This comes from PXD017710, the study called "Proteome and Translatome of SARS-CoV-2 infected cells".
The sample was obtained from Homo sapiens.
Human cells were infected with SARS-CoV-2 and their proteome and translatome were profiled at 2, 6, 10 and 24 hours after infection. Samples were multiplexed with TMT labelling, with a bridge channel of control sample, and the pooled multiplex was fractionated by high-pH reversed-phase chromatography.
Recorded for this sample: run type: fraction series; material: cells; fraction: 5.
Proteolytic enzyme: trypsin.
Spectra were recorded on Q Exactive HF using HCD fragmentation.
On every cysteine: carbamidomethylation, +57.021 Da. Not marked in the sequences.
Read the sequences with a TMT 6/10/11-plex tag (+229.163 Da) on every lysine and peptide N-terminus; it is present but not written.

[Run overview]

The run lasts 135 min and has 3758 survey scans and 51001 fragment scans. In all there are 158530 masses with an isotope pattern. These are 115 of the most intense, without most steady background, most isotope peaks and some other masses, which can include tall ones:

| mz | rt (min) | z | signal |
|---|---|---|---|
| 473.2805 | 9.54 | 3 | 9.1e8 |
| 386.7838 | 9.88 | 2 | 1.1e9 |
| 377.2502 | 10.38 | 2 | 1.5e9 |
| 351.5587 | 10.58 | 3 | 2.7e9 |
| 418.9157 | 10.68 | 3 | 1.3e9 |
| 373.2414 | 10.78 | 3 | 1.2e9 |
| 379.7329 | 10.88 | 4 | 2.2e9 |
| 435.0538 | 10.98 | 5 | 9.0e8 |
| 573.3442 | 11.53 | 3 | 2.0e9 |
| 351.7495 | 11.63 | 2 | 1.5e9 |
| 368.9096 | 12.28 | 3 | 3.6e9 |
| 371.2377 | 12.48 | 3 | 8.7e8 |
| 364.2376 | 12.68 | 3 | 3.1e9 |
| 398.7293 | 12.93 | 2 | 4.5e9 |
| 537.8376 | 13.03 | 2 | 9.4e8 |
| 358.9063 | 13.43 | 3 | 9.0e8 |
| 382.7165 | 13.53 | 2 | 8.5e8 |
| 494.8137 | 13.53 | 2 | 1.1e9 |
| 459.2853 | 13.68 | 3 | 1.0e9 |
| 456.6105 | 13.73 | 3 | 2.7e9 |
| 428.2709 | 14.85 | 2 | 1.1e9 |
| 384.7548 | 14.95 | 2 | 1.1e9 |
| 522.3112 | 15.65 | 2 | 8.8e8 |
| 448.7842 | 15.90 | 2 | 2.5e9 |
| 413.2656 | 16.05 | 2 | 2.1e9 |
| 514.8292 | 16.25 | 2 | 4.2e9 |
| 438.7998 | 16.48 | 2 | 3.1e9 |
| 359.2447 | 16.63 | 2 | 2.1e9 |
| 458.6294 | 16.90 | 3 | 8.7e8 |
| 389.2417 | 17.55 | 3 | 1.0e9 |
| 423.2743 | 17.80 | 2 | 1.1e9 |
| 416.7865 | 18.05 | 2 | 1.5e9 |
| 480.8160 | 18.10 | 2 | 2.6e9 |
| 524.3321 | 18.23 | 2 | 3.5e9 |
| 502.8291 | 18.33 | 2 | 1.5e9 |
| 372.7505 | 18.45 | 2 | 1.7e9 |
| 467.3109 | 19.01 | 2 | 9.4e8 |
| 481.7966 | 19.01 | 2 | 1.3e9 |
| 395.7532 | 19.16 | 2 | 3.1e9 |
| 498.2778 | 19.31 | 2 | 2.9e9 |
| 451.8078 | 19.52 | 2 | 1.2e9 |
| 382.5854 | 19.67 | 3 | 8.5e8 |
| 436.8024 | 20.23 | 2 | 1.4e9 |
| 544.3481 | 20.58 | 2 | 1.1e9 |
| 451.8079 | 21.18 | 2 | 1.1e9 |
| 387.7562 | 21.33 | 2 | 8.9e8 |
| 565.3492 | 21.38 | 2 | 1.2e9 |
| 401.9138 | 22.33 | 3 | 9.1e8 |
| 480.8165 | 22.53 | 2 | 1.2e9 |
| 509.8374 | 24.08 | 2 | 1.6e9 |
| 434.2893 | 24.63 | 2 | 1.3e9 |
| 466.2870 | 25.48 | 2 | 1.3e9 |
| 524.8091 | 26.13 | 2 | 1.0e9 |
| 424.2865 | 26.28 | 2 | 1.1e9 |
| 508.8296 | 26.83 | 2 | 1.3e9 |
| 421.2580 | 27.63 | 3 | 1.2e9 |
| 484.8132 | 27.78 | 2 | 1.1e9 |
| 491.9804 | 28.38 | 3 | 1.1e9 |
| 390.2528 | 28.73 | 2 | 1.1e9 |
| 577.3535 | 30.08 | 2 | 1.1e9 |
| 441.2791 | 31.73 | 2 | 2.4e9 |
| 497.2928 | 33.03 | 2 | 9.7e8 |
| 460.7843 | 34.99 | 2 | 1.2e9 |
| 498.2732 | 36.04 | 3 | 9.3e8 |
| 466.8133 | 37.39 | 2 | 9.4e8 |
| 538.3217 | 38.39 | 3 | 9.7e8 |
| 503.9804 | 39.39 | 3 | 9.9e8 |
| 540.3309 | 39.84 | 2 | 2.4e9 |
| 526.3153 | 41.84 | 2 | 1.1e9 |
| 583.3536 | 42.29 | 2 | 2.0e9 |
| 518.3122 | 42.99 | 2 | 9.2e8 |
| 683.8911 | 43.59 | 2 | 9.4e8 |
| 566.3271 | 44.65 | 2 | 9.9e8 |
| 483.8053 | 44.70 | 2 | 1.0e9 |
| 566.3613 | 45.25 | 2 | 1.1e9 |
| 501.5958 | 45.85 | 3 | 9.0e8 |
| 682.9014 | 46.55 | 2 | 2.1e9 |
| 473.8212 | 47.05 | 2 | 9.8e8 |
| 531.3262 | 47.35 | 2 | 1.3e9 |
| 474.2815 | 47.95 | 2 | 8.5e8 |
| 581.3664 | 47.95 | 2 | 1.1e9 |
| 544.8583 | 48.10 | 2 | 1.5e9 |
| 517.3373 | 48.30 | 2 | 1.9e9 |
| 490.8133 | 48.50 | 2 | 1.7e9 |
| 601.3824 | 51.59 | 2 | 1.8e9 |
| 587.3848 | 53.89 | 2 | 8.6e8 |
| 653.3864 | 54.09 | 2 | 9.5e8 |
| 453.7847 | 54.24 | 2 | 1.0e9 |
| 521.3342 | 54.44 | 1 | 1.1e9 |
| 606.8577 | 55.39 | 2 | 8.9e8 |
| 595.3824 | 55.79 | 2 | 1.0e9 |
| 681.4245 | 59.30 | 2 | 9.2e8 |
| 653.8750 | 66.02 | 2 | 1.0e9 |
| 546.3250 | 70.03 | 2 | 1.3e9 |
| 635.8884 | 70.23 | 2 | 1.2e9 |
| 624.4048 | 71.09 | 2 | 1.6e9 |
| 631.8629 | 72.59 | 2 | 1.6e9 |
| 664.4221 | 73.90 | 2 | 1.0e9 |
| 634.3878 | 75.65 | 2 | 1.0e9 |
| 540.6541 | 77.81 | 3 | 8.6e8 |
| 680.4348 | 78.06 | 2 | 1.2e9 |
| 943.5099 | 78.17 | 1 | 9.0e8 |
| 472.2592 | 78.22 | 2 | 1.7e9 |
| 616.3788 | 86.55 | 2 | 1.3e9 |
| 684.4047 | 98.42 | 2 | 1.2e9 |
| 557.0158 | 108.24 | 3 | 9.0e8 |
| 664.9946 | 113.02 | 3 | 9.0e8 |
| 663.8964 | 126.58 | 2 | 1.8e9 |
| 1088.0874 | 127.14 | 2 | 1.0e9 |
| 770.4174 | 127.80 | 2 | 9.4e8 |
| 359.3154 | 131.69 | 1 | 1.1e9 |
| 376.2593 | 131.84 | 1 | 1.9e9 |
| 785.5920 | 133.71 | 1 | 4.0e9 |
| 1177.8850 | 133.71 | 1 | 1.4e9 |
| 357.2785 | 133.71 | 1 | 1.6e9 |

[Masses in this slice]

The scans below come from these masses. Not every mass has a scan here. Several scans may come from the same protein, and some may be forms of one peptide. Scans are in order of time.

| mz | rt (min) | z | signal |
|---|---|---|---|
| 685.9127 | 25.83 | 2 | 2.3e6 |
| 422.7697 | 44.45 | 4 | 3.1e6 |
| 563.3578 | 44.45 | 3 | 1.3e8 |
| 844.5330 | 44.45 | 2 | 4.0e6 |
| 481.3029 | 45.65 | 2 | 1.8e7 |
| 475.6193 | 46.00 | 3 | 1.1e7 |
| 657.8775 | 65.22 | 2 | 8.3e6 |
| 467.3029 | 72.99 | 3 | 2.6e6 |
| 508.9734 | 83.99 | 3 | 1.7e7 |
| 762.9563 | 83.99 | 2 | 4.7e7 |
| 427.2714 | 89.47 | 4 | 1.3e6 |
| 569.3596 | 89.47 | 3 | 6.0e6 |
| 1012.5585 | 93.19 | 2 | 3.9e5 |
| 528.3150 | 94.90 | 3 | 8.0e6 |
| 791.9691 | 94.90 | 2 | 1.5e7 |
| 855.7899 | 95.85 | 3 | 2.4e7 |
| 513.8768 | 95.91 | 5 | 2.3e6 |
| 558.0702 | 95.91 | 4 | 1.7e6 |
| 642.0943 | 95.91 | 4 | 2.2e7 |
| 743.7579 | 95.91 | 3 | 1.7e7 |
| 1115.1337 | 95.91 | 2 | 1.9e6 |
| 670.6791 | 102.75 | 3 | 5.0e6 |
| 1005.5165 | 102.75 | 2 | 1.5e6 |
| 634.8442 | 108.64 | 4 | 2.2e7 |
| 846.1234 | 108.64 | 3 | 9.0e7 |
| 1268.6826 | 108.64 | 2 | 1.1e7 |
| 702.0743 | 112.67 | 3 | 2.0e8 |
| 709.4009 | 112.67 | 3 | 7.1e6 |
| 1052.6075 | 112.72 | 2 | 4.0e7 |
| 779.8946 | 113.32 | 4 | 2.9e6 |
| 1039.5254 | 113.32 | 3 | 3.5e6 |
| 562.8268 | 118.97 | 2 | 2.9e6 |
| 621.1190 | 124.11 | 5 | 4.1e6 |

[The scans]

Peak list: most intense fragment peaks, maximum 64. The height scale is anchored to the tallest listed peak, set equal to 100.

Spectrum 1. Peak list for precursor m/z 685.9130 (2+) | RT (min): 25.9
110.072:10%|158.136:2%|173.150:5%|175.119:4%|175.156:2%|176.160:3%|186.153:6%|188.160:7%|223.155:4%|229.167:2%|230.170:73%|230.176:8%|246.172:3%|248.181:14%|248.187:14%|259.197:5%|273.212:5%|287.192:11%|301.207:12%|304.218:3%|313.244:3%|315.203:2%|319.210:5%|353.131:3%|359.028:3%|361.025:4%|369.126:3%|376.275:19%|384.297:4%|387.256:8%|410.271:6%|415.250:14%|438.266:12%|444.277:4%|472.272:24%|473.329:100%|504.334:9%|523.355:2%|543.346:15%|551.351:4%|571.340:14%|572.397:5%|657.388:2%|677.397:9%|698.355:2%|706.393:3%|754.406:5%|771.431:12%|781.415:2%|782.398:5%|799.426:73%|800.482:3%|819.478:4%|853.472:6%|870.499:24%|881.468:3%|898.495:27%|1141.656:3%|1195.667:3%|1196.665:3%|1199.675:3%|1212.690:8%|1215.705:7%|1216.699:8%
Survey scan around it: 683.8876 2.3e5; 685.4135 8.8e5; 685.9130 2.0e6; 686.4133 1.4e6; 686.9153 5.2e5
Assignment: GQGVNNVPK (prob. 0.99)
Ion assignments:
y2: 473.329
cleaved tag: 230.170
b6: 799.426
b7: 898.495
a7: 870.499
b3: 472.272
y1: 376.275
a4: 543.346
b4: 571.340
b2: 415.250
a6: 771.431
b1: 287.192
parent-NH3²⁺: 677.397
a2: 387.256
a1: 259.197
b6-NH3: 782.398
y3: 572.397
a3: 444.277
y5: 800.482
b7-NH3: 881.468
b6-H2O: 781.415

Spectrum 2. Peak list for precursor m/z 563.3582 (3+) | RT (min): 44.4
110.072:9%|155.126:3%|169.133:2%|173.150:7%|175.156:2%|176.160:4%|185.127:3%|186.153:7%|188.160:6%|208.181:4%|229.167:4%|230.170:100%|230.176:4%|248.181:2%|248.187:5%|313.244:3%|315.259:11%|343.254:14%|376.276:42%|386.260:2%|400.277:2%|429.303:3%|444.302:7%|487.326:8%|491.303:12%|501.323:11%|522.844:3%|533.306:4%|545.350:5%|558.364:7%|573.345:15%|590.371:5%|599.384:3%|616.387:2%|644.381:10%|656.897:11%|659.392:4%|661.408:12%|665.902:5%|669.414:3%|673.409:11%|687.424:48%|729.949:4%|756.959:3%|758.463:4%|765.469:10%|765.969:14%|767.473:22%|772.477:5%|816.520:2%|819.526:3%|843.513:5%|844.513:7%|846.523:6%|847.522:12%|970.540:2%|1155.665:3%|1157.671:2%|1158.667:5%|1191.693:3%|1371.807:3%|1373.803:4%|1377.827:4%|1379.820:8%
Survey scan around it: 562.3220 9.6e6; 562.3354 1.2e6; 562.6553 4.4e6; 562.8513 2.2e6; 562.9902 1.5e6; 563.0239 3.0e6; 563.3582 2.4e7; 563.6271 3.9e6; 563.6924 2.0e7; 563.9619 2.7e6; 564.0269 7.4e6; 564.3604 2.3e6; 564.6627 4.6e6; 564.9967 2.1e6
Assignment: LTEAKPVDK (prob. 0.99)
Ion assignments:
cleaved tag: 230.170
y4: 687.424
y1: 376.276
b3: 573.345
b1: 343.254
y2: 491.303
a1: 315.259
b8²⁺: 656.897
b5²⁺: 501.323
y8²⁺: 673.409
b4: 644.381
b2: 444.302
y6²⁺: 558.364
y3: 590.371
a3: 545.350
int TEAK: 659.392
y4-H2O: 669.414
y5²⁺: 522.844
b7²⁺: 599.384
a4: 616.387

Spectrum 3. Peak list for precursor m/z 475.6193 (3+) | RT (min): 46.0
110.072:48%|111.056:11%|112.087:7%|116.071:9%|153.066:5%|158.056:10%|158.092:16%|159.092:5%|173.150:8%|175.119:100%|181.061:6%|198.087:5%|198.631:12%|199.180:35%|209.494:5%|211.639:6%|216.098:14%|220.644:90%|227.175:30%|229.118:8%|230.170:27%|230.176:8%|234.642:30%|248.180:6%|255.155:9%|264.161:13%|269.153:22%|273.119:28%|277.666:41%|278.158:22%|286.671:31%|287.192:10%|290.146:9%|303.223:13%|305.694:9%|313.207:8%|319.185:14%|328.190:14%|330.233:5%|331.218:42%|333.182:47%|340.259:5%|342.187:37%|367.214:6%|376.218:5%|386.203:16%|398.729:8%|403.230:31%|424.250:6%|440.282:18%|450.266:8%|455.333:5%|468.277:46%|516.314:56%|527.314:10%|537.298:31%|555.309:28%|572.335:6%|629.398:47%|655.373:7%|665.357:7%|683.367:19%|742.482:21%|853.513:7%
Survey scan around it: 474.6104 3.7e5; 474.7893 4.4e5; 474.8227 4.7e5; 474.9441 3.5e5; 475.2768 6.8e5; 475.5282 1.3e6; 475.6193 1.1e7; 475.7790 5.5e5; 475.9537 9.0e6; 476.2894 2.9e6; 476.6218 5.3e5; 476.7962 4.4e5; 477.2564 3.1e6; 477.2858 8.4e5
Assignment: THSQLLIIDR (prob. 0.99)
Ion assignments:
y1: 175.119
y4: 516.314
Imm-H: 110.072
y5: 629.398
b4-H2O²⁺: 333.182
b2: 468.277
b1: 331.218
b4²⁺: 342.187
int LL-CO: 199.180
b3-H2O: 537.298
y3: 403.230
int LL: 227.175
b2²⁺: 234.642
y2-NH3: 273.119
b3: 555.309
cleaved tag: 230.170
b3-H2O²⁺: 269.153
b3²⁺: 278.158
y6: 742.482
b4: 683.367
a2: 440.282
y3-NH3: 386.203
y1-NH3: 158.092
int SQ: 216.098
a1: 303.223
a3: 527.314
y2: 290.146
b5²⁺: 398.729
b2-H2O: 450.266
int ID: 229.118
y7-NH3: 853.513
a4: 655.373
Imm-R-NH3: 112.087
b4-H2O: 665.357
int LLI: 340.259
int SQ-H2O: 198.087

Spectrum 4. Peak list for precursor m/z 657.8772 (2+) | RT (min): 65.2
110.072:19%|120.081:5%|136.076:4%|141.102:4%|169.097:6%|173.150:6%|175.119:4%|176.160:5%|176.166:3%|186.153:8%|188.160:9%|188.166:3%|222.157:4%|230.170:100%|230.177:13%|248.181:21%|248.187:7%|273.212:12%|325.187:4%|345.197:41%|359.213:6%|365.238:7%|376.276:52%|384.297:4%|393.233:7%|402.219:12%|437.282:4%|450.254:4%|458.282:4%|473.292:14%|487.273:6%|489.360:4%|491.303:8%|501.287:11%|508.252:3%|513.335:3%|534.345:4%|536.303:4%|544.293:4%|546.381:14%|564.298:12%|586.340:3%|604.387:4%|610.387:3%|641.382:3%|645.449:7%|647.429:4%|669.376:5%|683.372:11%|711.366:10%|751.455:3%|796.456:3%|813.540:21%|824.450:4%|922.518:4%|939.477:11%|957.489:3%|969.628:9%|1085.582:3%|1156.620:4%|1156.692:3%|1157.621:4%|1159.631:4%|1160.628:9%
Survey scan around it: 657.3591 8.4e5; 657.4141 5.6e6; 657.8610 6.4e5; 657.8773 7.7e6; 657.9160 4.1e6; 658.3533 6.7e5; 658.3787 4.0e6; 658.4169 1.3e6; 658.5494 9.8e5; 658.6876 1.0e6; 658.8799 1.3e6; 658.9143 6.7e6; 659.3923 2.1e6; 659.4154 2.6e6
Assignment: YGNFIDK (prob. 0.99)
Ion assignments:
cleaved tag: 230.170
y1: 376.276
y2-H2O: 473.292
b3: 564.298
a4: 683.372
b6: 939.477
b4: 711.366
y2: 491.303
a1: 365.238
b1: 393.233
Imm-F: 120.081
a3: 536.303
Imm-Y: 136.076
y6: 922.518
b5: 824.450
b2: 450.254
y3: 604.387
a5: 796.456
y4: 751.455

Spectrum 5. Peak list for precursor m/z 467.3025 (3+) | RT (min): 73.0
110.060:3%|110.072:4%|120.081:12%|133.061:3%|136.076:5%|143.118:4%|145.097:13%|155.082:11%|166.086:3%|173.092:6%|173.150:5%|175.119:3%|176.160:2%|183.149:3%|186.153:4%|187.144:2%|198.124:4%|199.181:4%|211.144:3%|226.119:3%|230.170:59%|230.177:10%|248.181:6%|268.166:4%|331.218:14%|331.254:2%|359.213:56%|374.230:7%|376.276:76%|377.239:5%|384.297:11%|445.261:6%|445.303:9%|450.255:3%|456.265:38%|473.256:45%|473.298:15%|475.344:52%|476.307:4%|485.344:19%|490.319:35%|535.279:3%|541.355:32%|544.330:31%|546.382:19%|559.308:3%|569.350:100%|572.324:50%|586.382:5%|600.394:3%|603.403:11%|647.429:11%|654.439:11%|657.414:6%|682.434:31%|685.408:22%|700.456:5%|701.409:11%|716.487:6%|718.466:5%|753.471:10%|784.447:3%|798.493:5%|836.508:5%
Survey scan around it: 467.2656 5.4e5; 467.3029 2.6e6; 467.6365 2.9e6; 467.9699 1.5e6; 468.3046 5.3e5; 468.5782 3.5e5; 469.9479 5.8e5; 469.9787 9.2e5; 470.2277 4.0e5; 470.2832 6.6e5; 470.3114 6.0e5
Assignment: EPLIATAVK (prob. 0.99)
Ion assignments:
b3: 569.350
y1: 376.276
cleaved tag: 230.170
b1: 359.213
y2: 475.344
b2: 456.265
a3: 541.355
b4: 682.434
y3: 546.382
a1: 331.218
int AT-CO: 145.097
int AT-H2O: 155.082
a4: 654.439
y4: 647.429
b5: 753.471
int AT: 173.092
b6-H2O: 836.508
y5: 718.466
y5-H2O: 700.456
int PL: 211.144
int PL-CO: 183.149

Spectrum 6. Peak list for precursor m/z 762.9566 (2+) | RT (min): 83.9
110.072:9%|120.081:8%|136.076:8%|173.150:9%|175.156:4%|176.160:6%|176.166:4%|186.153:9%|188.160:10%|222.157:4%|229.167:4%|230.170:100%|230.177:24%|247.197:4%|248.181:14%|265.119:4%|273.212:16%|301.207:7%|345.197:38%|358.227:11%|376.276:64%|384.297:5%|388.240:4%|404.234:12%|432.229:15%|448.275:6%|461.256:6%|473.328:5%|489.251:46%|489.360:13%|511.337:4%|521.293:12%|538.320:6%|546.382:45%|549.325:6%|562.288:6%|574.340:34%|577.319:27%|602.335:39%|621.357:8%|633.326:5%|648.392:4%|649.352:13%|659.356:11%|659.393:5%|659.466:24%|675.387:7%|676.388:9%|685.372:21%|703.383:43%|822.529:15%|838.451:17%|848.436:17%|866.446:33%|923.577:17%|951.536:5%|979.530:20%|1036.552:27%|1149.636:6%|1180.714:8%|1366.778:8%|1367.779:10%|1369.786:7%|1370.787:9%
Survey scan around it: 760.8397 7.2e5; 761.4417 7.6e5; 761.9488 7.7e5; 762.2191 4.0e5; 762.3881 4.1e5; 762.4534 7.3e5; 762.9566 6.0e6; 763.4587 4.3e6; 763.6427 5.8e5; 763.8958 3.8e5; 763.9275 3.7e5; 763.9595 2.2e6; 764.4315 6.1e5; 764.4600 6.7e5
Assignment: DSGITYLGIK (prob. 0.99)
Ion assignments:
cleaved tag: 230.170
y1: 376.276
b3: 489.251
y3: 546.382
b5: 703.383
b4: 602.335
b1: 345.197
a4: 574.340
b6: 866.446
b8: 1036.552
y4: 659.466
b5-H2O: 685.372
b7: 979.530
a6: 838.451
y6: 923.577
b6-H2O: 848.436
y5: 822.529
b2: 432.229
y2: 489.360
a2: 404.234
Imm-Y: 136.076
y9: 1180.714
a5: 675.387
a3: 461.256
b9: 1149.636
a7: 951.536
int TY: 265.119

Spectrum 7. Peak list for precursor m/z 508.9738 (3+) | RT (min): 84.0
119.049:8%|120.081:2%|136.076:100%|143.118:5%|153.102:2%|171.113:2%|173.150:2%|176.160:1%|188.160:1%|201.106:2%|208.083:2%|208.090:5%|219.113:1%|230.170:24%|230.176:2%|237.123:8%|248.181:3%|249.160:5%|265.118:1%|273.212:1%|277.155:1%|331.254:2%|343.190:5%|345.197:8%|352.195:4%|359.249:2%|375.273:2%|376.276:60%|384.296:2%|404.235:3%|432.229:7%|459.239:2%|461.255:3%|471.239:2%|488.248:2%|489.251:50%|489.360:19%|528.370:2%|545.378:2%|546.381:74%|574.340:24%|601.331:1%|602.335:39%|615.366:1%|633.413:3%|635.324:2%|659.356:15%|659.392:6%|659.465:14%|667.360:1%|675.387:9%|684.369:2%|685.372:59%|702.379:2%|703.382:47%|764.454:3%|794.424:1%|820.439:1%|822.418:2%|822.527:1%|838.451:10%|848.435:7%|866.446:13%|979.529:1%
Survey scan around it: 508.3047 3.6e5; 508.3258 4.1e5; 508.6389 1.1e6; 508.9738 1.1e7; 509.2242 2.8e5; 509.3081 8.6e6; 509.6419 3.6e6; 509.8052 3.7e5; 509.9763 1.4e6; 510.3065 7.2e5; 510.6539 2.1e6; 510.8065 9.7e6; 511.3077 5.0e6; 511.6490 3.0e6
The same neutral mass as scan 6, at another charge and at about the same time. The peaks in common include that scan's b5, b6, b7, y1, y2, y3, y4 and y5.
Assignment: DSGITYLGIK (prob. 0.99)
Ion assignments:
Imm-Y: 136.076
y3: 546.381
y1: 376.276
b5-H2O: 685.372
b3: 489.251
b5: 703.382
b4: 602.335
a4: 574.340
cleaved tag: 230.170
y2: 489.360
y4: 659.465
b6: 866.446
a6: 838.451
a5: 675.387
b1: 345.197
int TY-CO: 237.123
b2: 432.229
b6-H2O: 848.435
int YL-CO: 249.160
int GI-CO: 143.118
a3: 461.255
a2: 404.235
y1-NH3: 359.249
b3-H2O: 471.239
int GI: 171.113
y3-H2O: 528.370
b7: 979.529
y5: 822.527
int TY: 265.118
int YL: 277.155

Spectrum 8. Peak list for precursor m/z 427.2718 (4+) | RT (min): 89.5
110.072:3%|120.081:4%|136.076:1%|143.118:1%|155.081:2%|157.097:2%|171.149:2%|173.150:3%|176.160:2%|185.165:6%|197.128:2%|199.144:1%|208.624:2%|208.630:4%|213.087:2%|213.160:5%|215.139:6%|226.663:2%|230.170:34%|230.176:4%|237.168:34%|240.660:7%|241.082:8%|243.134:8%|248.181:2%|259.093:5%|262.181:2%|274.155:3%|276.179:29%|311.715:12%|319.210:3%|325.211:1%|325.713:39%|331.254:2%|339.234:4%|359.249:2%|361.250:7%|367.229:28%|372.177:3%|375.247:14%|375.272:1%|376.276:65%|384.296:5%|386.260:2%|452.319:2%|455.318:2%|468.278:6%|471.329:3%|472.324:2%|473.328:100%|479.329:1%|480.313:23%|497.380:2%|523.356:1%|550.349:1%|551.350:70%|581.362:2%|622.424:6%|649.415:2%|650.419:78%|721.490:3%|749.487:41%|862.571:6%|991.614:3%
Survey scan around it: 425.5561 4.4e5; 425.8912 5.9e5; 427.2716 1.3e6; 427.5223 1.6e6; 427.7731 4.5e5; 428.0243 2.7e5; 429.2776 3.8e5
Assignment: HIAVVLEEIPK (prob. 0.99)
Ion assignments:
y2: 473.328
b4: 650.419
b3: 551.350
y1: 376.276
b5: 749.487
b4²⁺: 325.713
cleaved tag: 230.170
y2²⁺: 237.168
b3²⁺: 276.179
b1: 367.229
b2: 480.313
b5²⁺: 375.247
int EE-H2O: 241.082
int LE: 243.134
b2²⁺: 240.660
b6: 862.571
int VL-CO: 185.165
int LE-CO: 215.139
a4: 622.424
int EE: 259.093
int VL: 213.160
a1: 339.234
a5: 721.490
Imm-H: 110.072
int LEE: 372.177
b7: 991.614
a2: 452.319
int VV-CO: 171.149
y2-H2O: 455.318
y1-NH3: 359.249
int VV: 199.144
a3: 523.356

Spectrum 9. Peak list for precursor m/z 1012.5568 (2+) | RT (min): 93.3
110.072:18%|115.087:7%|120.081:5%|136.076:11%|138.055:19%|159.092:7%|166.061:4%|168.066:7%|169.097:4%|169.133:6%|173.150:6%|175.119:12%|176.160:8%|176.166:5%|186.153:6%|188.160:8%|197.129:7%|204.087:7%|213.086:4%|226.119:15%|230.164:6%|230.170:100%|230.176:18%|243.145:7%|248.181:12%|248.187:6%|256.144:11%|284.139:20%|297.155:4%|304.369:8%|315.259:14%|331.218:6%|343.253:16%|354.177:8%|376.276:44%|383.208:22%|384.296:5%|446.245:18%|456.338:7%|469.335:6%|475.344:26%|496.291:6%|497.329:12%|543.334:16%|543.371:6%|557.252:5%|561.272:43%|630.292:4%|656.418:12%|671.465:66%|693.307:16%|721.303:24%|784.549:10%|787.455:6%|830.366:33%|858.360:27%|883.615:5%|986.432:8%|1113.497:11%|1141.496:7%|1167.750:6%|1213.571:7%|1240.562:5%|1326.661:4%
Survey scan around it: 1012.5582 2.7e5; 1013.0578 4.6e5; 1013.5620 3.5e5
Assignment: TDDCHPWVLPVVK (prob. 0.99)
Ion assignments:
cleaved tag: 230.170
y4: 671.465
y1: 376.276
b3: 561.272
a5: 830.366
b5: 858.360
y2: 475.344
b4: 721.303
int PWV: 383.208
Imm-H: 110.072
b2: 446.245
a4: 693.307
a7: 1113.497
y5: 784.549
Imm-W: 159.092
b7: 1141.496
int PWVL: 496.291
b1: 331.218
b8: 1240.562
y6: 883.615

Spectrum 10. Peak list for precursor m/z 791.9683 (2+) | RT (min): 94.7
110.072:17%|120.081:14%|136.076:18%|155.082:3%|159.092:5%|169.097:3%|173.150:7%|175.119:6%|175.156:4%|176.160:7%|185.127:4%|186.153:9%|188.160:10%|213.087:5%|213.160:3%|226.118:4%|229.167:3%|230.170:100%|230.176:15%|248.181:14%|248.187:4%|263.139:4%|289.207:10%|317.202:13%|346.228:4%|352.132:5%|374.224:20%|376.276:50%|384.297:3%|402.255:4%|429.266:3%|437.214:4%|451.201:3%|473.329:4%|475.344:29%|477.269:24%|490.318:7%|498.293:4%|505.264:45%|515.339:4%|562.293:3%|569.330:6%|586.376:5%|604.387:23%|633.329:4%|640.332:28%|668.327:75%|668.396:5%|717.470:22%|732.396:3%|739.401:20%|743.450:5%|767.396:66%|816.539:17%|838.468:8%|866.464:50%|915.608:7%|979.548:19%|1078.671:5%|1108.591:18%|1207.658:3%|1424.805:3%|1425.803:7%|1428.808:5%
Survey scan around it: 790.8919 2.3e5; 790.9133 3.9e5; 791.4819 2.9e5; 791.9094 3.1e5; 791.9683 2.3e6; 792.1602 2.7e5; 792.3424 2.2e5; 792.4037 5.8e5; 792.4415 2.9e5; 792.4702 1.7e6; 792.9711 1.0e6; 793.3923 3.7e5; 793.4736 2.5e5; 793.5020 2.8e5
Assignment: SGMYVVIEVK (prob. 0.99)
Ion assignments:
cleaved tag: 230.170
b4: 668.327
b5: 767.396
y1: 376.276
b6: 866.464
b3: 505.264
y2: 475.344
a4: 640.332
a3: 477.269
y3: 604.387
y4: 717.470
b2: 374.224
a5: 739.401
b7: 979.548
b8: 1108.591
Imm-Y: 136.076
y5: 816.539
b1: 317.202
a1: 289.207
a6: 838.468
y6: 915.608
int GMY: 352.132
y3-H2O: 586.376
y7: 1078.671
int YV: 263.139
a2: 346.228
b9: 1207.658
int GMYV: 451.201
int VI: 213.160

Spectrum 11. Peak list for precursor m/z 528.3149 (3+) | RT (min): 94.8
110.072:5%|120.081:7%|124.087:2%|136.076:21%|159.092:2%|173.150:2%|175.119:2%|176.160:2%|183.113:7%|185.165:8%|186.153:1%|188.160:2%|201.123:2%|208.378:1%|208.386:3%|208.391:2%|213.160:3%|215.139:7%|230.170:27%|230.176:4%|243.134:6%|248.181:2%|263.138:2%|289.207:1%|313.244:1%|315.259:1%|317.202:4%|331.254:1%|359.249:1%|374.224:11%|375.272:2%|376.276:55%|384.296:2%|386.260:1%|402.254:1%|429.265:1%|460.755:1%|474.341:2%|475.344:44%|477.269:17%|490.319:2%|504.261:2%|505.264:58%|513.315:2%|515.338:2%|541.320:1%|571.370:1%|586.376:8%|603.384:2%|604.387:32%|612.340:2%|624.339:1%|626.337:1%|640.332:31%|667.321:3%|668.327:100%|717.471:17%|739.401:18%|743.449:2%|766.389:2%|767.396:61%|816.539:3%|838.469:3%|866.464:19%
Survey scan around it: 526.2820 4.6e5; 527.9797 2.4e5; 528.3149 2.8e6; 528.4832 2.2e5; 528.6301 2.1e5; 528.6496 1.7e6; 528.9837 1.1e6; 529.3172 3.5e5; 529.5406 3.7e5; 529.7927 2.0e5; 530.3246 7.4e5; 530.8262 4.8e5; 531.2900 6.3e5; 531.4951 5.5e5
The same neutral mass as scan 10, in a different charge state and at about the same time. Shared peaks include that scan's b4, b5, b6, y1, y2, y3, y4 and y5.
Assignment: SGMYVVIEVK (prob. 0.99)
Ion assignments:
b4: 668.327
b5: 767.396
b3: 505.264
y1: 376.276
y2: 475.344
y3: 604.387
a4: 640.332
cleaved tag: 230.170
Imm-Y: 136.076
b6: 866.464
a5: 739.401
y4: 717.471
a3: 477.269
b2: 374.224
int VI-CO: 185.165
y3-H2O: 586.376
int IE-CO: 215.139
int IE: 243.134
b1: 317.202
a6: 838.469
int VI: 213.160
y5: 816.539
int YV: 263.138
y1-NH3: 359.249
a1: 289.207

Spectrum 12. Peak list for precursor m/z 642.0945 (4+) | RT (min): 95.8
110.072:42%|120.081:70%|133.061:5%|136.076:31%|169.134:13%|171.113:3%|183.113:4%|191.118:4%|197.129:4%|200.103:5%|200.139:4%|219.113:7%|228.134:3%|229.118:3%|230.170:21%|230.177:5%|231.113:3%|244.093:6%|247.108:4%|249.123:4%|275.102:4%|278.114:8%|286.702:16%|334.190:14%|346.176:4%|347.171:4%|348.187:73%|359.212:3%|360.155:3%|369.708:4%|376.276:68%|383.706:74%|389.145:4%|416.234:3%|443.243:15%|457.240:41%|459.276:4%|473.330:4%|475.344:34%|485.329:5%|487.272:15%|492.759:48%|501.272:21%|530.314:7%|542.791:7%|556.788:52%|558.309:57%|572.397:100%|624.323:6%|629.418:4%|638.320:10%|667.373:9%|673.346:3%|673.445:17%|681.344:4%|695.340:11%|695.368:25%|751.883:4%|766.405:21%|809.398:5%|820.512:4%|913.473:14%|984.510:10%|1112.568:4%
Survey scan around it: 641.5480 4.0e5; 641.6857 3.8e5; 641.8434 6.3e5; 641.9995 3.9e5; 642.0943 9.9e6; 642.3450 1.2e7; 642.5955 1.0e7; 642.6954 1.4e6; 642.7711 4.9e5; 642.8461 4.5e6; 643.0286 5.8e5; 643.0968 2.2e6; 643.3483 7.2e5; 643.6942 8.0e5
Assignment: EGAAHAFAQYNLDQFTPVK (prob. 0.99)
Ion assignments:
y3: 572.397
b6²⁺: 383.706
b5²⁺: 348.187
Imm-F: 120.081
y1: 376.276
b4: 558.309
b9²⁺: 556.788
b8²⁺: 492.759
Imm-H: 110.072
b7²⁺: 457.240
y2: 475.344
Imm-Y: 136.076
b5: 695.368
cleaved tag: 230.170
b6: 766.405
y4: 673.445
y3²⁺: 286.702
b3: 487.272
b7: 913.473
int PV-CO: 169.134
b11²⁺: 695.340
b10²⁺: 638.320
b8: 984.510
a5: 667.373
int YN: 278.114
int AF: 219.113
a4: 530.314
int DQ: 244.093
int AQ: 200.103
b13²⁺: 809.398
b9: 1112.568
int FAQ: 347.171
int AF-CO: 191.118
int NL-CO: 200.139
b12²⁺: 751.883
y5: 820.512
int FT: 249.123
a3: 459.276
int FTP: 346.176
int PV: 197.129
b1: 359.212
int NL: 228.134
int LD: 229.118
int FT-H2O: 231.113
b2: 416.234

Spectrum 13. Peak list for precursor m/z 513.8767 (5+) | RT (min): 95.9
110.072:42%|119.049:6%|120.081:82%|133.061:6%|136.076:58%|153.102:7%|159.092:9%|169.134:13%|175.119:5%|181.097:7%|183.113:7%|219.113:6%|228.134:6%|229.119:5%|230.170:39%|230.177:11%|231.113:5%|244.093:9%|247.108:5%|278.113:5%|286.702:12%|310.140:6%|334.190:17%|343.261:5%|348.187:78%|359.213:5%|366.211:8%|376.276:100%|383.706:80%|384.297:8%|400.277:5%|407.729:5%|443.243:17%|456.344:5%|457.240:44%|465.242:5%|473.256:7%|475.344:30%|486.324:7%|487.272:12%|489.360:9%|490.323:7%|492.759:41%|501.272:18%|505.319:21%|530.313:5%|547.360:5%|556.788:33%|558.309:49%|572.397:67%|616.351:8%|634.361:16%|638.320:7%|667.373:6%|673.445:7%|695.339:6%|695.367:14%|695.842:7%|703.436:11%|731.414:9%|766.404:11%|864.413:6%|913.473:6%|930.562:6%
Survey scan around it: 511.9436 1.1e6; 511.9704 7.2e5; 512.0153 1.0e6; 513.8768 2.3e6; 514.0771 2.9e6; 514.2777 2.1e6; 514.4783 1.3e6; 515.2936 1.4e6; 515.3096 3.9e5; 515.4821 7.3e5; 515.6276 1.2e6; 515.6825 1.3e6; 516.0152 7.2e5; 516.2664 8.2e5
The same neutral mass as scan 12, in a different charge state and at about the same time. Recurring here: that scan's b9²⁺, b10²⁺, b11²⁺, y1, y2, y3, y3²⁺ and y4.
Assignment: EGAAHAFAQYNLDQFTPVK (prob. 0.99)
Ion assignments:
y1: 376.276
Imm-F: 120.081
b6²⁺: 383.706
b5²⁺: 348.187
y3: 572.397
Imm-Y: 136.076
b4: 558.309
b7²⁺: 457.240
Imm-H: 110.072
b8²⁺: 492.759
cleaved tag: 230.170
b9²⁺: 556.788
y2: 475.344
b5: 695.367
b3: 487.272
y3²⁺: 286.702
b6: 766.404
int DQ: 244.093
b10²⁺: 638.320
y4: 673.445
b11²⁺+i: 695.842
b7: 913.473
b11²⁺: 695.339
y6-H2O: 930.562
int NL: 228.134
a5: 667.373
b14-H2O²⁺: 864.413
int AF: 219.113
a4: 530.313
int YN: 278.113
b1: 359.213
int LD: 229.119

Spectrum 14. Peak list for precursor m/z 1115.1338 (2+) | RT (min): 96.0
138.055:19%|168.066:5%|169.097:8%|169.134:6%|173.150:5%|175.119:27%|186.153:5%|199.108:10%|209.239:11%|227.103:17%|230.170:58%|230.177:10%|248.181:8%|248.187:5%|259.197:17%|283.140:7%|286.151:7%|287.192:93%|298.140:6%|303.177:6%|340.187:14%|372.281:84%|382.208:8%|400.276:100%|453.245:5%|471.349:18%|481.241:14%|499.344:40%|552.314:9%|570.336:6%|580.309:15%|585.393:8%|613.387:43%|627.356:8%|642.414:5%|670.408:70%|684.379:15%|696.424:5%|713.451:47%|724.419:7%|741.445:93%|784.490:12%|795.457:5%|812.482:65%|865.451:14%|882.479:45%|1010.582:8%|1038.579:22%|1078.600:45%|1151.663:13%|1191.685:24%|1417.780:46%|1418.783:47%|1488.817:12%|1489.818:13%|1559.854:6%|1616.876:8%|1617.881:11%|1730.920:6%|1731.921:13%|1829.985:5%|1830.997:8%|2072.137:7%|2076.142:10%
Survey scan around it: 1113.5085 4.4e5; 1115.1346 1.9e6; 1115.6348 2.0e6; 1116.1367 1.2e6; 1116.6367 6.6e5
Assignment: GIVNGAAPELPVPTGGPAVGAR (prob. 0.99)
Ion assignments:
b2: 400.276
b6: 741.445
b1: 287.192
a2: 372.281
b5: 670.408
b7: 812.482
cleaved tag: 230.170
y15+i: 1418.783
a6: 713.451
y15: 1417.780
y12: 1078.600
y10: 882.479
b4: 613.387
b3: 499.344
y1: 175.119
y13: 1191.685
b9: 1038.579
a3: 471.349
a1: 259.197
int PE: 227.103
y8: 684.379
y10-NH3: 865.451
int PTGGPA: 481.241
int PEL: 340.187
b10: 1151.663
y16+i: 1489.818
y16: 1488.817
a7: 784.490
y18+i: 1617.881
int PT: 199.108
y18: 1616.876
a9: 1010.582
y7: 627.356
a4: 585.393
int AP: 169.097
y20+i: 1830.997
int GGPA: 283.140
b6-NH3: 724.419
y3-NH3: 286.151
y17: 1559.854
y6: 570.336
int APE: 298.140
y3: 303.177
y19: 1730.920
a5: 642.414
y20: 1829.985
b7-NH3: 795.457

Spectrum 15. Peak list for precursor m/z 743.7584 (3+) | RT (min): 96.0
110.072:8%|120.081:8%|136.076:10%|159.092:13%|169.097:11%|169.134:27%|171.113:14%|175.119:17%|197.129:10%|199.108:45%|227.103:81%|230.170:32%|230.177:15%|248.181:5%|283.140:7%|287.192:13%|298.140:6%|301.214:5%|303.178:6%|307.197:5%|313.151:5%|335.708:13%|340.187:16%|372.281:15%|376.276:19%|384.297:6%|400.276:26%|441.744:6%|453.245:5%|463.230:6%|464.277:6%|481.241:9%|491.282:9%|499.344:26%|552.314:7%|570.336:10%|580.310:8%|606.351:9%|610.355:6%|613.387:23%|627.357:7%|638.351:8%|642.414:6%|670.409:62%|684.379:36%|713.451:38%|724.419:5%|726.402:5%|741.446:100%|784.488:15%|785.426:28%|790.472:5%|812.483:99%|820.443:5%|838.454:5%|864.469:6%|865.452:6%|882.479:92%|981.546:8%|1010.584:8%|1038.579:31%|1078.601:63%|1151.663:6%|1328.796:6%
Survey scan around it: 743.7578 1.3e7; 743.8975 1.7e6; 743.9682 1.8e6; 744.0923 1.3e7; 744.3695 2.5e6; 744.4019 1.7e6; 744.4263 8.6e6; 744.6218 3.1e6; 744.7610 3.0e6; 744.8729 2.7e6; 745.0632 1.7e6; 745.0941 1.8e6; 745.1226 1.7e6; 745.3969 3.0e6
The same neutral mass as scan 14, in a different charge state and at about the same time. The peaks in common include scan 14's b10, y1, y3, y6, y7, y8, y10 and y12.
Assignment: GIVNGAAPELPVPTGGPAVGAR (prob. 0.99)
Ion assignments:
b6: 741.446
b7: 812.483
y10: 882.479
int PE: 227.103
y12: 1078.601
b5: 670.409
int PT: 199.108
a6: 713.451
y8: 684.379
cleaved tag: 230.170
b9: 1038.579
y9: 785.426
int PV-CO: 169.134
b3: 499.344
b2: 400.276
b4: 613.387
y1: 175.119
int PEL: 340.187
a7: 784.488
a2: 372.281
int AV: 171.113
b1: 287.192
int AP: 169.097
int PV: 197.129
y6: 570.336
int PTGGPA: 481.241
y11²⁺: 491.282
a9: 1010.584
y11: 981.546
y7: 627.357
int GGPA: 283.140
y10-NH3: 865.452
y3: 303.178
y10-H2O: 864.469
b10: 1151.663
y10²⁺: 441.744
a5: 642.414
int APE: 298.140
b6-NH3: 724.419
int PTGG: 313.151

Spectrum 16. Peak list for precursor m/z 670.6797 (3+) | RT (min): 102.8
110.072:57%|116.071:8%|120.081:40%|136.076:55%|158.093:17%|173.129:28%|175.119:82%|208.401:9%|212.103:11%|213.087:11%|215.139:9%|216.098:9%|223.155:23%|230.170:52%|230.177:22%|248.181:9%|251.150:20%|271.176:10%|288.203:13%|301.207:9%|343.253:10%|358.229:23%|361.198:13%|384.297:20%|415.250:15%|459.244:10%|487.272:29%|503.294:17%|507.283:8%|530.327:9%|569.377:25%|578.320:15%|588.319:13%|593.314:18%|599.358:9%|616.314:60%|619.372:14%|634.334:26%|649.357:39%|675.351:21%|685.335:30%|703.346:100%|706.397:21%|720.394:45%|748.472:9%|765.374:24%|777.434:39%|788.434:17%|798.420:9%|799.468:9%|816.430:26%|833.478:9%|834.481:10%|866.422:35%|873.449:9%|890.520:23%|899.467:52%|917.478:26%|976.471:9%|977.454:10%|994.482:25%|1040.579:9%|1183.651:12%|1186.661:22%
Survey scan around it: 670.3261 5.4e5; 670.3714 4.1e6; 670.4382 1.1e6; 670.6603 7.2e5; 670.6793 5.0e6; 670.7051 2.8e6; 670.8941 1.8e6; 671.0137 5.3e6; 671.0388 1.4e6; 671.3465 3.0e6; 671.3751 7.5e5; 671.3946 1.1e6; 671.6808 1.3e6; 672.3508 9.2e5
Assignment: QEESITVQTMMNTLR (prob. 0.99)
Ion assignments:
b4: 703.346
y1: 175.119
b3: 616.314
cleaved tag: 230.170
b6-H2O: 899.467
y7: 866.422
b4-H2O: 685.335
b2: 487.272
y5: 634.334
b5: 816.430
b6: 917.478
y8: 994.482
y6: 765.374
b1: 358.229
a4: 675.351
a5: 788.434
y1-NH3: 158.093
y4: 503.294
a3: 588.319
y2: 288.203
y2-NH3: 271.176
y8-NH3: 977.454
y8-H2O: 976.471
int NT: 216.098
int IT: 215.139
b5-H2O: 798.420

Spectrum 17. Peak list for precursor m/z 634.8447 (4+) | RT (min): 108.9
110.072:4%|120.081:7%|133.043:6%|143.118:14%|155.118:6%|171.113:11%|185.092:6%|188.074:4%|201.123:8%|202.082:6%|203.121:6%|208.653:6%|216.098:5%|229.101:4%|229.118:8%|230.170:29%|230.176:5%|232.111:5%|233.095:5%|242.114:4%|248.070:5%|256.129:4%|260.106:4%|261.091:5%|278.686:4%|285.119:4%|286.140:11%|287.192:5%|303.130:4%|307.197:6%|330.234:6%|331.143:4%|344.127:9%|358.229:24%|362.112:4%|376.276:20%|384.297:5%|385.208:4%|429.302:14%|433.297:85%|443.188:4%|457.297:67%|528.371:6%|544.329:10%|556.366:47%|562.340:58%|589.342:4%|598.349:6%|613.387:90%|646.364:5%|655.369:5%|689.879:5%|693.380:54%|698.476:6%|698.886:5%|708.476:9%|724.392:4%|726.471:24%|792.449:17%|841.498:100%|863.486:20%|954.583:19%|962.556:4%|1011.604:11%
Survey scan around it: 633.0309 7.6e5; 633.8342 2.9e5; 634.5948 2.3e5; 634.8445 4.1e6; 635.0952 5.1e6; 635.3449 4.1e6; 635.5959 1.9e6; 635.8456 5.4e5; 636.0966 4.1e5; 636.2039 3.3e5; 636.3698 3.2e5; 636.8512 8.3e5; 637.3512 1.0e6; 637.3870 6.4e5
Assignment: GAVVGIDLGTTNSCVAVMEGK (prob. 0.99)
Ion assignments:
b7: 841.498
b5: 613.387
y2: 433.297
b3: 457.297
y3: 562.340
y4: 693.380
b4: 556.366
cleaved tag: 230.170
b2: 358.229
b6: 726.471
y1: 376.276
y6: 863.486
b8: 954.583
y5: 792.449
a3: 429.302
int AV-CO: 143.118
int AV: 171.113
b9: 1011.604
int GID: 286.140
y3-H2O: 544.329
int ID: 229.118
int ID-CO: 201.123
Imm-C(cam): 133.043
a6: 698.476
a4: 528.371
int NS: 202.082
a2: 330.234
int ME: 261.091
int TN: 216.098
int ME-CO: 233.095
int SC: 248.070
b1: 287.192
int CV-CO: 232.111
int TNS: 303.130
y7: 962.556
int NSC: 362.112
int VGID: 385.208
int CVA: 331.143
int CV: 260.106
int TNS-H2O: 285.119

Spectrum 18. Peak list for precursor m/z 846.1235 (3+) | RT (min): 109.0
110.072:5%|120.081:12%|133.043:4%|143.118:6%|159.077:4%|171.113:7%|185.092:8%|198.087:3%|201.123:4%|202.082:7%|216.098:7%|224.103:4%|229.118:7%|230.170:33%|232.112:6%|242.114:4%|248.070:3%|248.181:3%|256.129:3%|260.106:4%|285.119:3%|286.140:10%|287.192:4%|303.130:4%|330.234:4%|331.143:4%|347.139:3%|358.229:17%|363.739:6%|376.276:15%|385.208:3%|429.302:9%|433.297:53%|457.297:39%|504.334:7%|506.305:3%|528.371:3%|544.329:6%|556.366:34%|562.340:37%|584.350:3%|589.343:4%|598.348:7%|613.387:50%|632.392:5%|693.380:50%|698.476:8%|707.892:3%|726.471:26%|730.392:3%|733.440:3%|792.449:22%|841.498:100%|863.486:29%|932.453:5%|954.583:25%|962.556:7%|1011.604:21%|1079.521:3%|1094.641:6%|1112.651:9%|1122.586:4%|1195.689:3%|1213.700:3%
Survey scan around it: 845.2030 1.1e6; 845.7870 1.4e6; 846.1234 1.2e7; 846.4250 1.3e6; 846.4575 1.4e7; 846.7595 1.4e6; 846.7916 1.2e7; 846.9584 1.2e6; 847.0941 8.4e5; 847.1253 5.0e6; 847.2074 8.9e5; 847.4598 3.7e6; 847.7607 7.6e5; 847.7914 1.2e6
The same neutral mass as scan 17, in a different charge state and at about the same time. Shared peaks include that scan's b9, y1, y2, y3, y4, y5, y6 and y7.
Assignment: GAVVGIDLGTTNSCVAVMEGK (prob. 0.99)
Ion assignments:
b7: 841.498
y2: 433.297
y4: 693.380
b5: 613.387
b3: 457.297
y3: 562.340
b4: 556.366
cleaved tag: 230.170
y6: 863.486
b6: 726.471
b8: 954.583
y5: 792.449
b9: 1011.604
b2: 358.229
y1: 376.276
int GID: 286.140
a3: 429.302
b10: 1112.651
a6: 698.476
int NS: 202.082
int TN: 216.098
y7: 962.556
int ID: 229.118
int AV: 171.113
int CV-CO: 232.112
y3-H2O: 544.329
int AV-CO: 143.118
b10-H2O: 1094.641
int TNS: 303.130
int ID-CO: 201.123
int CV: 260.106
b1: 287.192
y8: 1122.586
a2: 330.234
int CVA: 331.143
Imm-C(cam): 133.043
int GT: 159.077
a4: 528.371
int TNS-H2O: 285.119
int SC: 248.070
int VGID: 385.208
b11: 1213.700
b11-H2O: 1195.689
int TN-H2O: 198.087
int SCV: 347.139

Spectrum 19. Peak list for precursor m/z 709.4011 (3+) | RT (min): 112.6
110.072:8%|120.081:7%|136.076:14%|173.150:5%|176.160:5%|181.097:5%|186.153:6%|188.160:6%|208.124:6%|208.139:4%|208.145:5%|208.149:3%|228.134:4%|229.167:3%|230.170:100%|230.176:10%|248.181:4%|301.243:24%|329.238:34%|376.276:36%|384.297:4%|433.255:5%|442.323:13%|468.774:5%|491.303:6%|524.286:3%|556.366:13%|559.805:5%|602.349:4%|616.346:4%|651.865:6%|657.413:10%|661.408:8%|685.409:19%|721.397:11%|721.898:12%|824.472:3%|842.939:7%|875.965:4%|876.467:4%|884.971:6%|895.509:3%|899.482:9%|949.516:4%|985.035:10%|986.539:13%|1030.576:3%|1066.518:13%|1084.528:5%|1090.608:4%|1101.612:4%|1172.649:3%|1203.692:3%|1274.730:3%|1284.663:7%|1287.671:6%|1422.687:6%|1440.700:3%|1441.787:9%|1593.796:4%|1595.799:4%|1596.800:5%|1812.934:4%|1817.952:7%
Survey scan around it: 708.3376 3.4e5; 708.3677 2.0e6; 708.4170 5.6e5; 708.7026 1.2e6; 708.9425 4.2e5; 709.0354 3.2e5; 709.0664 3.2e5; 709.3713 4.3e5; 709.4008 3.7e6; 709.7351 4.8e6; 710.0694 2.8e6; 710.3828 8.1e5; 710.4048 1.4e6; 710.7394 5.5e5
Assignment: none found

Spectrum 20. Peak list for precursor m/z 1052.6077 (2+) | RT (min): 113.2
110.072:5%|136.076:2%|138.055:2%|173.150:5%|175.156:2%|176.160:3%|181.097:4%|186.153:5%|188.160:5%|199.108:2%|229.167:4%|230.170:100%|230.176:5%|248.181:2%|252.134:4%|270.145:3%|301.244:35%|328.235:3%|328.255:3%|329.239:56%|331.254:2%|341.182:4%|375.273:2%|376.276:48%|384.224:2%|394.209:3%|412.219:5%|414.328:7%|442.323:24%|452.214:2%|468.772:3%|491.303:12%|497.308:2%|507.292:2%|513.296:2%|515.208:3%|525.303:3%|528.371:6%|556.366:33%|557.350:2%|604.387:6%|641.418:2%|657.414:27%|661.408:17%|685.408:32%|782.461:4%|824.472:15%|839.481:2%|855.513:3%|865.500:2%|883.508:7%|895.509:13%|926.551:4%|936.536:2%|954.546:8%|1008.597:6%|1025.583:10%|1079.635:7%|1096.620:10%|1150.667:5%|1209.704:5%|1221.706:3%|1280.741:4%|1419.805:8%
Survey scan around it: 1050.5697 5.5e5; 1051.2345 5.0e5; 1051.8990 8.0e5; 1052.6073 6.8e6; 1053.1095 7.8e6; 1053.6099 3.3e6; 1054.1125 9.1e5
Assignment: VINEPTAAALAYGLDK (prob. 0.99)
Ion assignments:
cleaved tag: 230.170
b1: 329.239
y1: 376.276
a1: 301.244
b3: 556.366
b4: 685.408
a4: 657.414
b2: 442.323
y4: 661.408
y5: 824.472
y6: 895.509
y2: 491.303
b9: 1096.620
b8: 1025.583
y12: 1419.805
b7: 954.546
y8: 1079.635
b6: 883.508
a2: 414.328
a3: 528.371
y7: 1008.597
y3: 604.387
b10: 1209.704
y9: 1150.667
int PTAAA: 412.219
b11: 1280.741
int PTA-H2O: 252.134
int PT-H2O: 181.097
int PTAA: 341.182
b5: 782.461
a7: 926.551
int PTA: 270.145
int PTAAAL: 525.303
a6: 855.513
y10: 1221.706
int PT: 199.108
Imm-Y: 136.076
b7-H2O: 936.536
b6-H2O: 865.500

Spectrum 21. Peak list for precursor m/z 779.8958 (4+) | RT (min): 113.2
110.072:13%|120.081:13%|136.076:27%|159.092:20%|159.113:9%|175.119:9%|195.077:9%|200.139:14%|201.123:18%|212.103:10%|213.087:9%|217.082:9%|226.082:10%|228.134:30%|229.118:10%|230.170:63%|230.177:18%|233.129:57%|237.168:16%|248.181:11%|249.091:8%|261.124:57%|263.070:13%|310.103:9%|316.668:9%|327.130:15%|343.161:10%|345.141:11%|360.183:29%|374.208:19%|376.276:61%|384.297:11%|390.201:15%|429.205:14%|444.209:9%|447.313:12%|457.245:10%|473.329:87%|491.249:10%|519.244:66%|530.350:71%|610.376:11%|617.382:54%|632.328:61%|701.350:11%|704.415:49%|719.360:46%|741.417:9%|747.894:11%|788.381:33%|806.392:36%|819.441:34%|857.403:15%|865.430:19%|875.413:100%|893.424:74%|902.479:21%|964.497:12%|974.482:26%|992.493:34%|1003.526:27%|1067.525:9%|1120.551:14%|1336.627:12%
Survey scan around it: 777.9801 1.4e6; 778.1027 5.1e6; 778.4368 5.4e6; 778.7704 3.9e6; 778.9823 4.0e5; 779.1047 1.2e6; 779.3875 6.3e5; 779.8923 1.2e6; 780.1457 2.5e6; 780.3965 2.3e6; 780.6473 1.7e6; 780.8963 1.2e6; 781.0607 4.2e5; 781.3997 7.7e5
Assignment: CELSSSVQTDINLPYLTM[Oxidation]DSSGPK (prob. 0.99)
Ion assignments:
b6-H2O: 875.413
y2: 473.329
b6: 893.424
y3: 530.350
b2: 519.244
cleaved tag: 230.170
b3: 632.328
y1: 376.276
int PY: 261.124
int PY-CO: 233.129
y4: 617.382
y5: 704.415
b4: 719.360
b5: 806.392
b7: 992.493
y6: 819.441
b5-H2O: 788.381
int VQ: 228.134
Imm-Y: 136.076
y8-CH4SO: 1003.526
b7-H2O: 974.482
y7-CH4SO: 902.479
int LPY: 374.208
a6: 865.430
int LS: 201.123
y2²⁺: 237.168
b1: 390.201
int QTD-H2O: 327.130
int VQ-CO: 200.139
b8: 1120.551
int M[Oxidation]D: 263.070
b10: 1336.627
a7: 964.497
b4-H2O: 701.350
int QTD: 345.141
a2: 491.249
int DI: 229.118
int DIN: 343.161
y8: 1067.525
int TD: 217.082
int VQTD: 444.209
int TM[Oxidation]: 249.091

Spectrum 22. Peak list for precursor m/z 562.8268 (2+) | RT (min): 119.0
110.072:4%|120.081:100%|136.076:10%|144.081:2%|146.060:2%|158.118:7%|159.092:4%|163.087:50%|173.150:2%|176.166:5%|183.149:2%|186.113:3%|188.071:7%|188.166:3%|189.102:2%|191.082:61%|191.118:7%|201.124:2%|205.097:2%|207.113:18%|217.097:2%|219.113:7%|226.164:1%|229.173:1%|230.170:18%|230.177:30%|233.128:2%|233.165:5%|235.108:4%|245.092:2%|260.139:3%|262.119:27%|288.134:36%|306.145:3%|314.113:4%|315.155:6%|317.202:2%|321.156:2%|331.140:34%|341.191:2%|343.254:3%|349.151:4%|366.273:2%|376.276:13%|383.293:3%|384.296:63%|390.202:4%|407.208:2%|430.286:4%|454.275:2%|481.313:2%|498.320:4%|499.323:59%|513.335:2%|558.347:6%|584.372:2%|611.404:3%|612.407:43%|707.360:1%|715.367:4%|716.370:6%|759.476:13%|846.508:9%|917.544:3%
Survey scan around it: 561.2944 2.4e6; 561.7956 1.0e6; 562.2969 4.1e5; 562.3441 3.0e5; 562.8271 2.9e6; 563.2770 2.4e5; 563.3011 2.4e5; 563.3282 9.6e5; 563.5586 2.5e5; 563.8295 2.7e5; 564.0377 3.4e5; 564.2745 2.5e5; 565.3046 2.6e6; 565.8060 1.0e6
Assignment: no reliable match

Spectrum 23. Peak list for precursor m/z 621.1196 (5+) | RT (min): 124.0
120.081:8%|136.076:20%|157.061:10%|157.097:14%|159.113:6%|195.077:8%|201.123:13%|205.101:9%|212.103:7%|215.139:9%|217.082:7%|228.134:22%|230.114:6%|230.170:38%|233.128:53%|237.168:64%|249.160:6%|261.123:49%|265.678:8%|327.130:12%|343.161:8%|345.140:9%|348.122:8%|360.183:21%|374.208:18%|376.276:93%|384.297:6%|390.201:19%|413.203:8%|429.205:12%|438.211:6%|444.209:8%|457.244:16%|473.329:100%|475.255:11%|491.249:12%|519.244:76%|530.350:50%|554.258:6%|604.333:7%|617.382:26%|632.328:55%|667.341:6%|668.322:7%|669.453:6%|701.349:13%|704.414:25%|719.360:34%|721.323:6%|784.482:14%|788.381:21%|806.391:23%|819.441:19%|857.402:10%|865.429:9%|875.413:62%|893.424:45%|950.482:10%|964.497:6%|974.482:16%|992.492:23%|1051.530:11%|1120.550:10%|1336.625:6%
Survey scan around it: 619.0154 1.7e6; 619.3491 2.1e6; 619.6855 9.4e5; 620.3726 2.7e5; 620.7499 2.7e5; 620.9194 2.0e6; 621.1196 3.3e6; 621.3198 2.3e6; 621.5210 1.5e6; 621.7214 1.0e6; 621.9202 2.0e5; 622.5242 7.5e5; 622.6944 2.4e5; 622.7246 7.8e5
Assignment: CELSSSVQTDINLPYLTMDSSGPK as its M+1 isotope (prob. 0.99)
Ion assignments:
y2: 473.329
y1: 376.276
b2: 519.244
y2²⁺: 237.168
b6-H2O: 875.413
b3: 632.328
int PY-CO: 233.128
y3: 530.350
int PY: 261.123
b6: 893.424
cleaved tag: 230.170
b4: 719.360
y4: 617.382
y5: 704.414
b7: 992.492
b5: 806.391
int VQ: 228.134
b5-H2O: 788.381
Imm-Y: 136.076
b1: 390.201
y6: 819.441
int LPY: 374.208
b7-H2O: 974.482
int LS: 201.123
b4-H2O: 701.349
a2: 491.249
int QTD-H2O: 327.130
y8: 1051.530
int PYLT: 475.255
y7: 950.482
b8: 1120.550
a6: 865.429
int QTD: 345.140
int LT: 215.139
int TMD: 348.122
y3²⁺: 265.678
int VQTD: 444.209
int DIN: 343.161
int QT-H2O: 212.103
a3: 604.333
int TD: 217.082
b10: 1336.625
a7: 964.497
int QT: 230.114
int PYLTMD: 721.323

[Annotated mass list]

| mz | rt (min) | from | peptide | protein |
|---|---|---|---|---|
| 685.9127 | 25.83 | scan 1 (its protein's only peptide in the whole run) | GQGVNNVPK | SPTY2D1 (rests on one peptide) |
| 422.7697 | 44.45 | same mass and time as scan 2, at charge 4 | LTEAKPVDK | MRPL12 |
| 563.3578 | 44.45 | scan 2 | LTEAKPVDK | MRPL12 |
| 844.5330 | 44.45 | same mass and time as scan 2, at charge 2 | LTEAKPVDK | MRPL12 |
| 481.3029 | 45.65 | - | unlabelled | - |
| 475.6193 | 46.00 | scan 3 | THSQLLIIDR | STXBP3 |
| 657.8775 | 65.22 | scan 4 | YGNFIDK | GTPBP10 |
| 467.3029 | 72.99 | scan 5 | EPLIATAVK | PEX14 |
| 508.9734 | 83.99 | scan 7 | DSGITYLGIK | DUSP3 |
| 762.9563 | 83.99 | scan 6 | DSGITYLGIK | DUSP3 |
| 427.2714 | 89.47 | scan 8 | HIAVVLEEIPK | STXBP3 |
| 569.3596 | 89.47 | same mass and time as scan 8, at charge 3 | HIAVVLEEIPK | STXBP3 |
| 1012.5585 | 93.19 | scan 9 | TDDCHPWVLPVVK | GOT1 |
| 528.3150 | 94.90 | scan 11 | SGMYVVIEVK | GGCT |
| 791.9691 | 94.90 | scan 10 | SGMYVVIEVK | GGCT |
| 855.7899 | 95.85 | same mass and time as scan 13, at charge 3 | EGAAHAFAQYNLDQFTPVK | CAPZA2 |
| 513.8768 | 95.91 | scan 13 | EGAAHAFAQYNLDQFTPVK | CAPZA2 |
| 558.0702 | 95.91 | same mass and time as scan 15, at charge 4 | GIVNGAAPELPVPTGGPAVGAR | ATP6V1B2 |
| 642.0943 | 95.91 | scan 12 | EGAAHAFAQYNLDQFTPVK | CAPZA2 |
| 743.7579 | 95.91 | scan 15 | GIVNGAAPELPVPTGGPAVGAR | ATP6V1B2 |
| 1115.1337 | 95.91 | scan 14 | GIVNGAAPELPVPTGGPAVGAR | ATP6V1B2 |
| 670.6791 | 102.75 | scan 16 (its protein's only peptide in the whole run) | QEESITVQTMMNTLR | SCRN1 (rests on one peptide) |
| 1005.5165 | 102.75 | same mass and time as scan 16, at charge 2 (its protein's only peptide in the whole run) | QEESITVQTMMNTLR | SCRN1 (rests on one peptide) |
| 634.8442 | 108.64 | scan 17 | GAVVGIDLGTTNSCVAVMEGK | HSPA9 |
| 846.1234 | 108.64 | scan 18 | GAVVGIDLGTTNSCVAVMEGK | HSPA9 |
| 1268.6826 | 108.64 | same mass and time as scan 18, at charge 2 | GAVVGIDLGTTNSCVAVMEGK | HSPA9 |
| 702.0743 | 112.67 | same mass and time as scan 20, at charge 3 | VINEPTAAALAYGLDK | HSPA9 |
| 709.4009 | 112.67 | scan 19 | unlabelled | - |
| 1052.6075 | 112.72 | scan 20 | VINEPTAAALAYGLDK | HSPA9 |
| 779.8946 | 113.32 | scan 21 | CELSSSVQTDINLPYLTM[Oxidation]DSSGPK | HSPA9 |
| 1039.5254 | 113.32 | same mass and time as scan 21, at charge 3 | CELSSSVQTDINLPYLTM[Oxidation]DSSGPK | HSPA9 |
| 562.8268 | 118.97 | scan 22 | unlabelled | - |
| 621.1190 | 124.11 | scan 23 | CELSSSVQTDINLPYLTMDSSGPK as its M+1 isotope | HSPA9 |

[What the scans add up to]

- Scans 3 and 8: 2 peptides of Syntaxin-binding protein 3 (STXBP3, O00186). These scans cover residues 231-240 and 296-306 of its 592 residues.
- Scans 17, 18, 20, 21 and 23: 3 peptides of Stress-70 protein, mitochondrial (HSPA9, P38646). These scans cover residues 53-73, 219-234 and 317-340 of its 679 residues.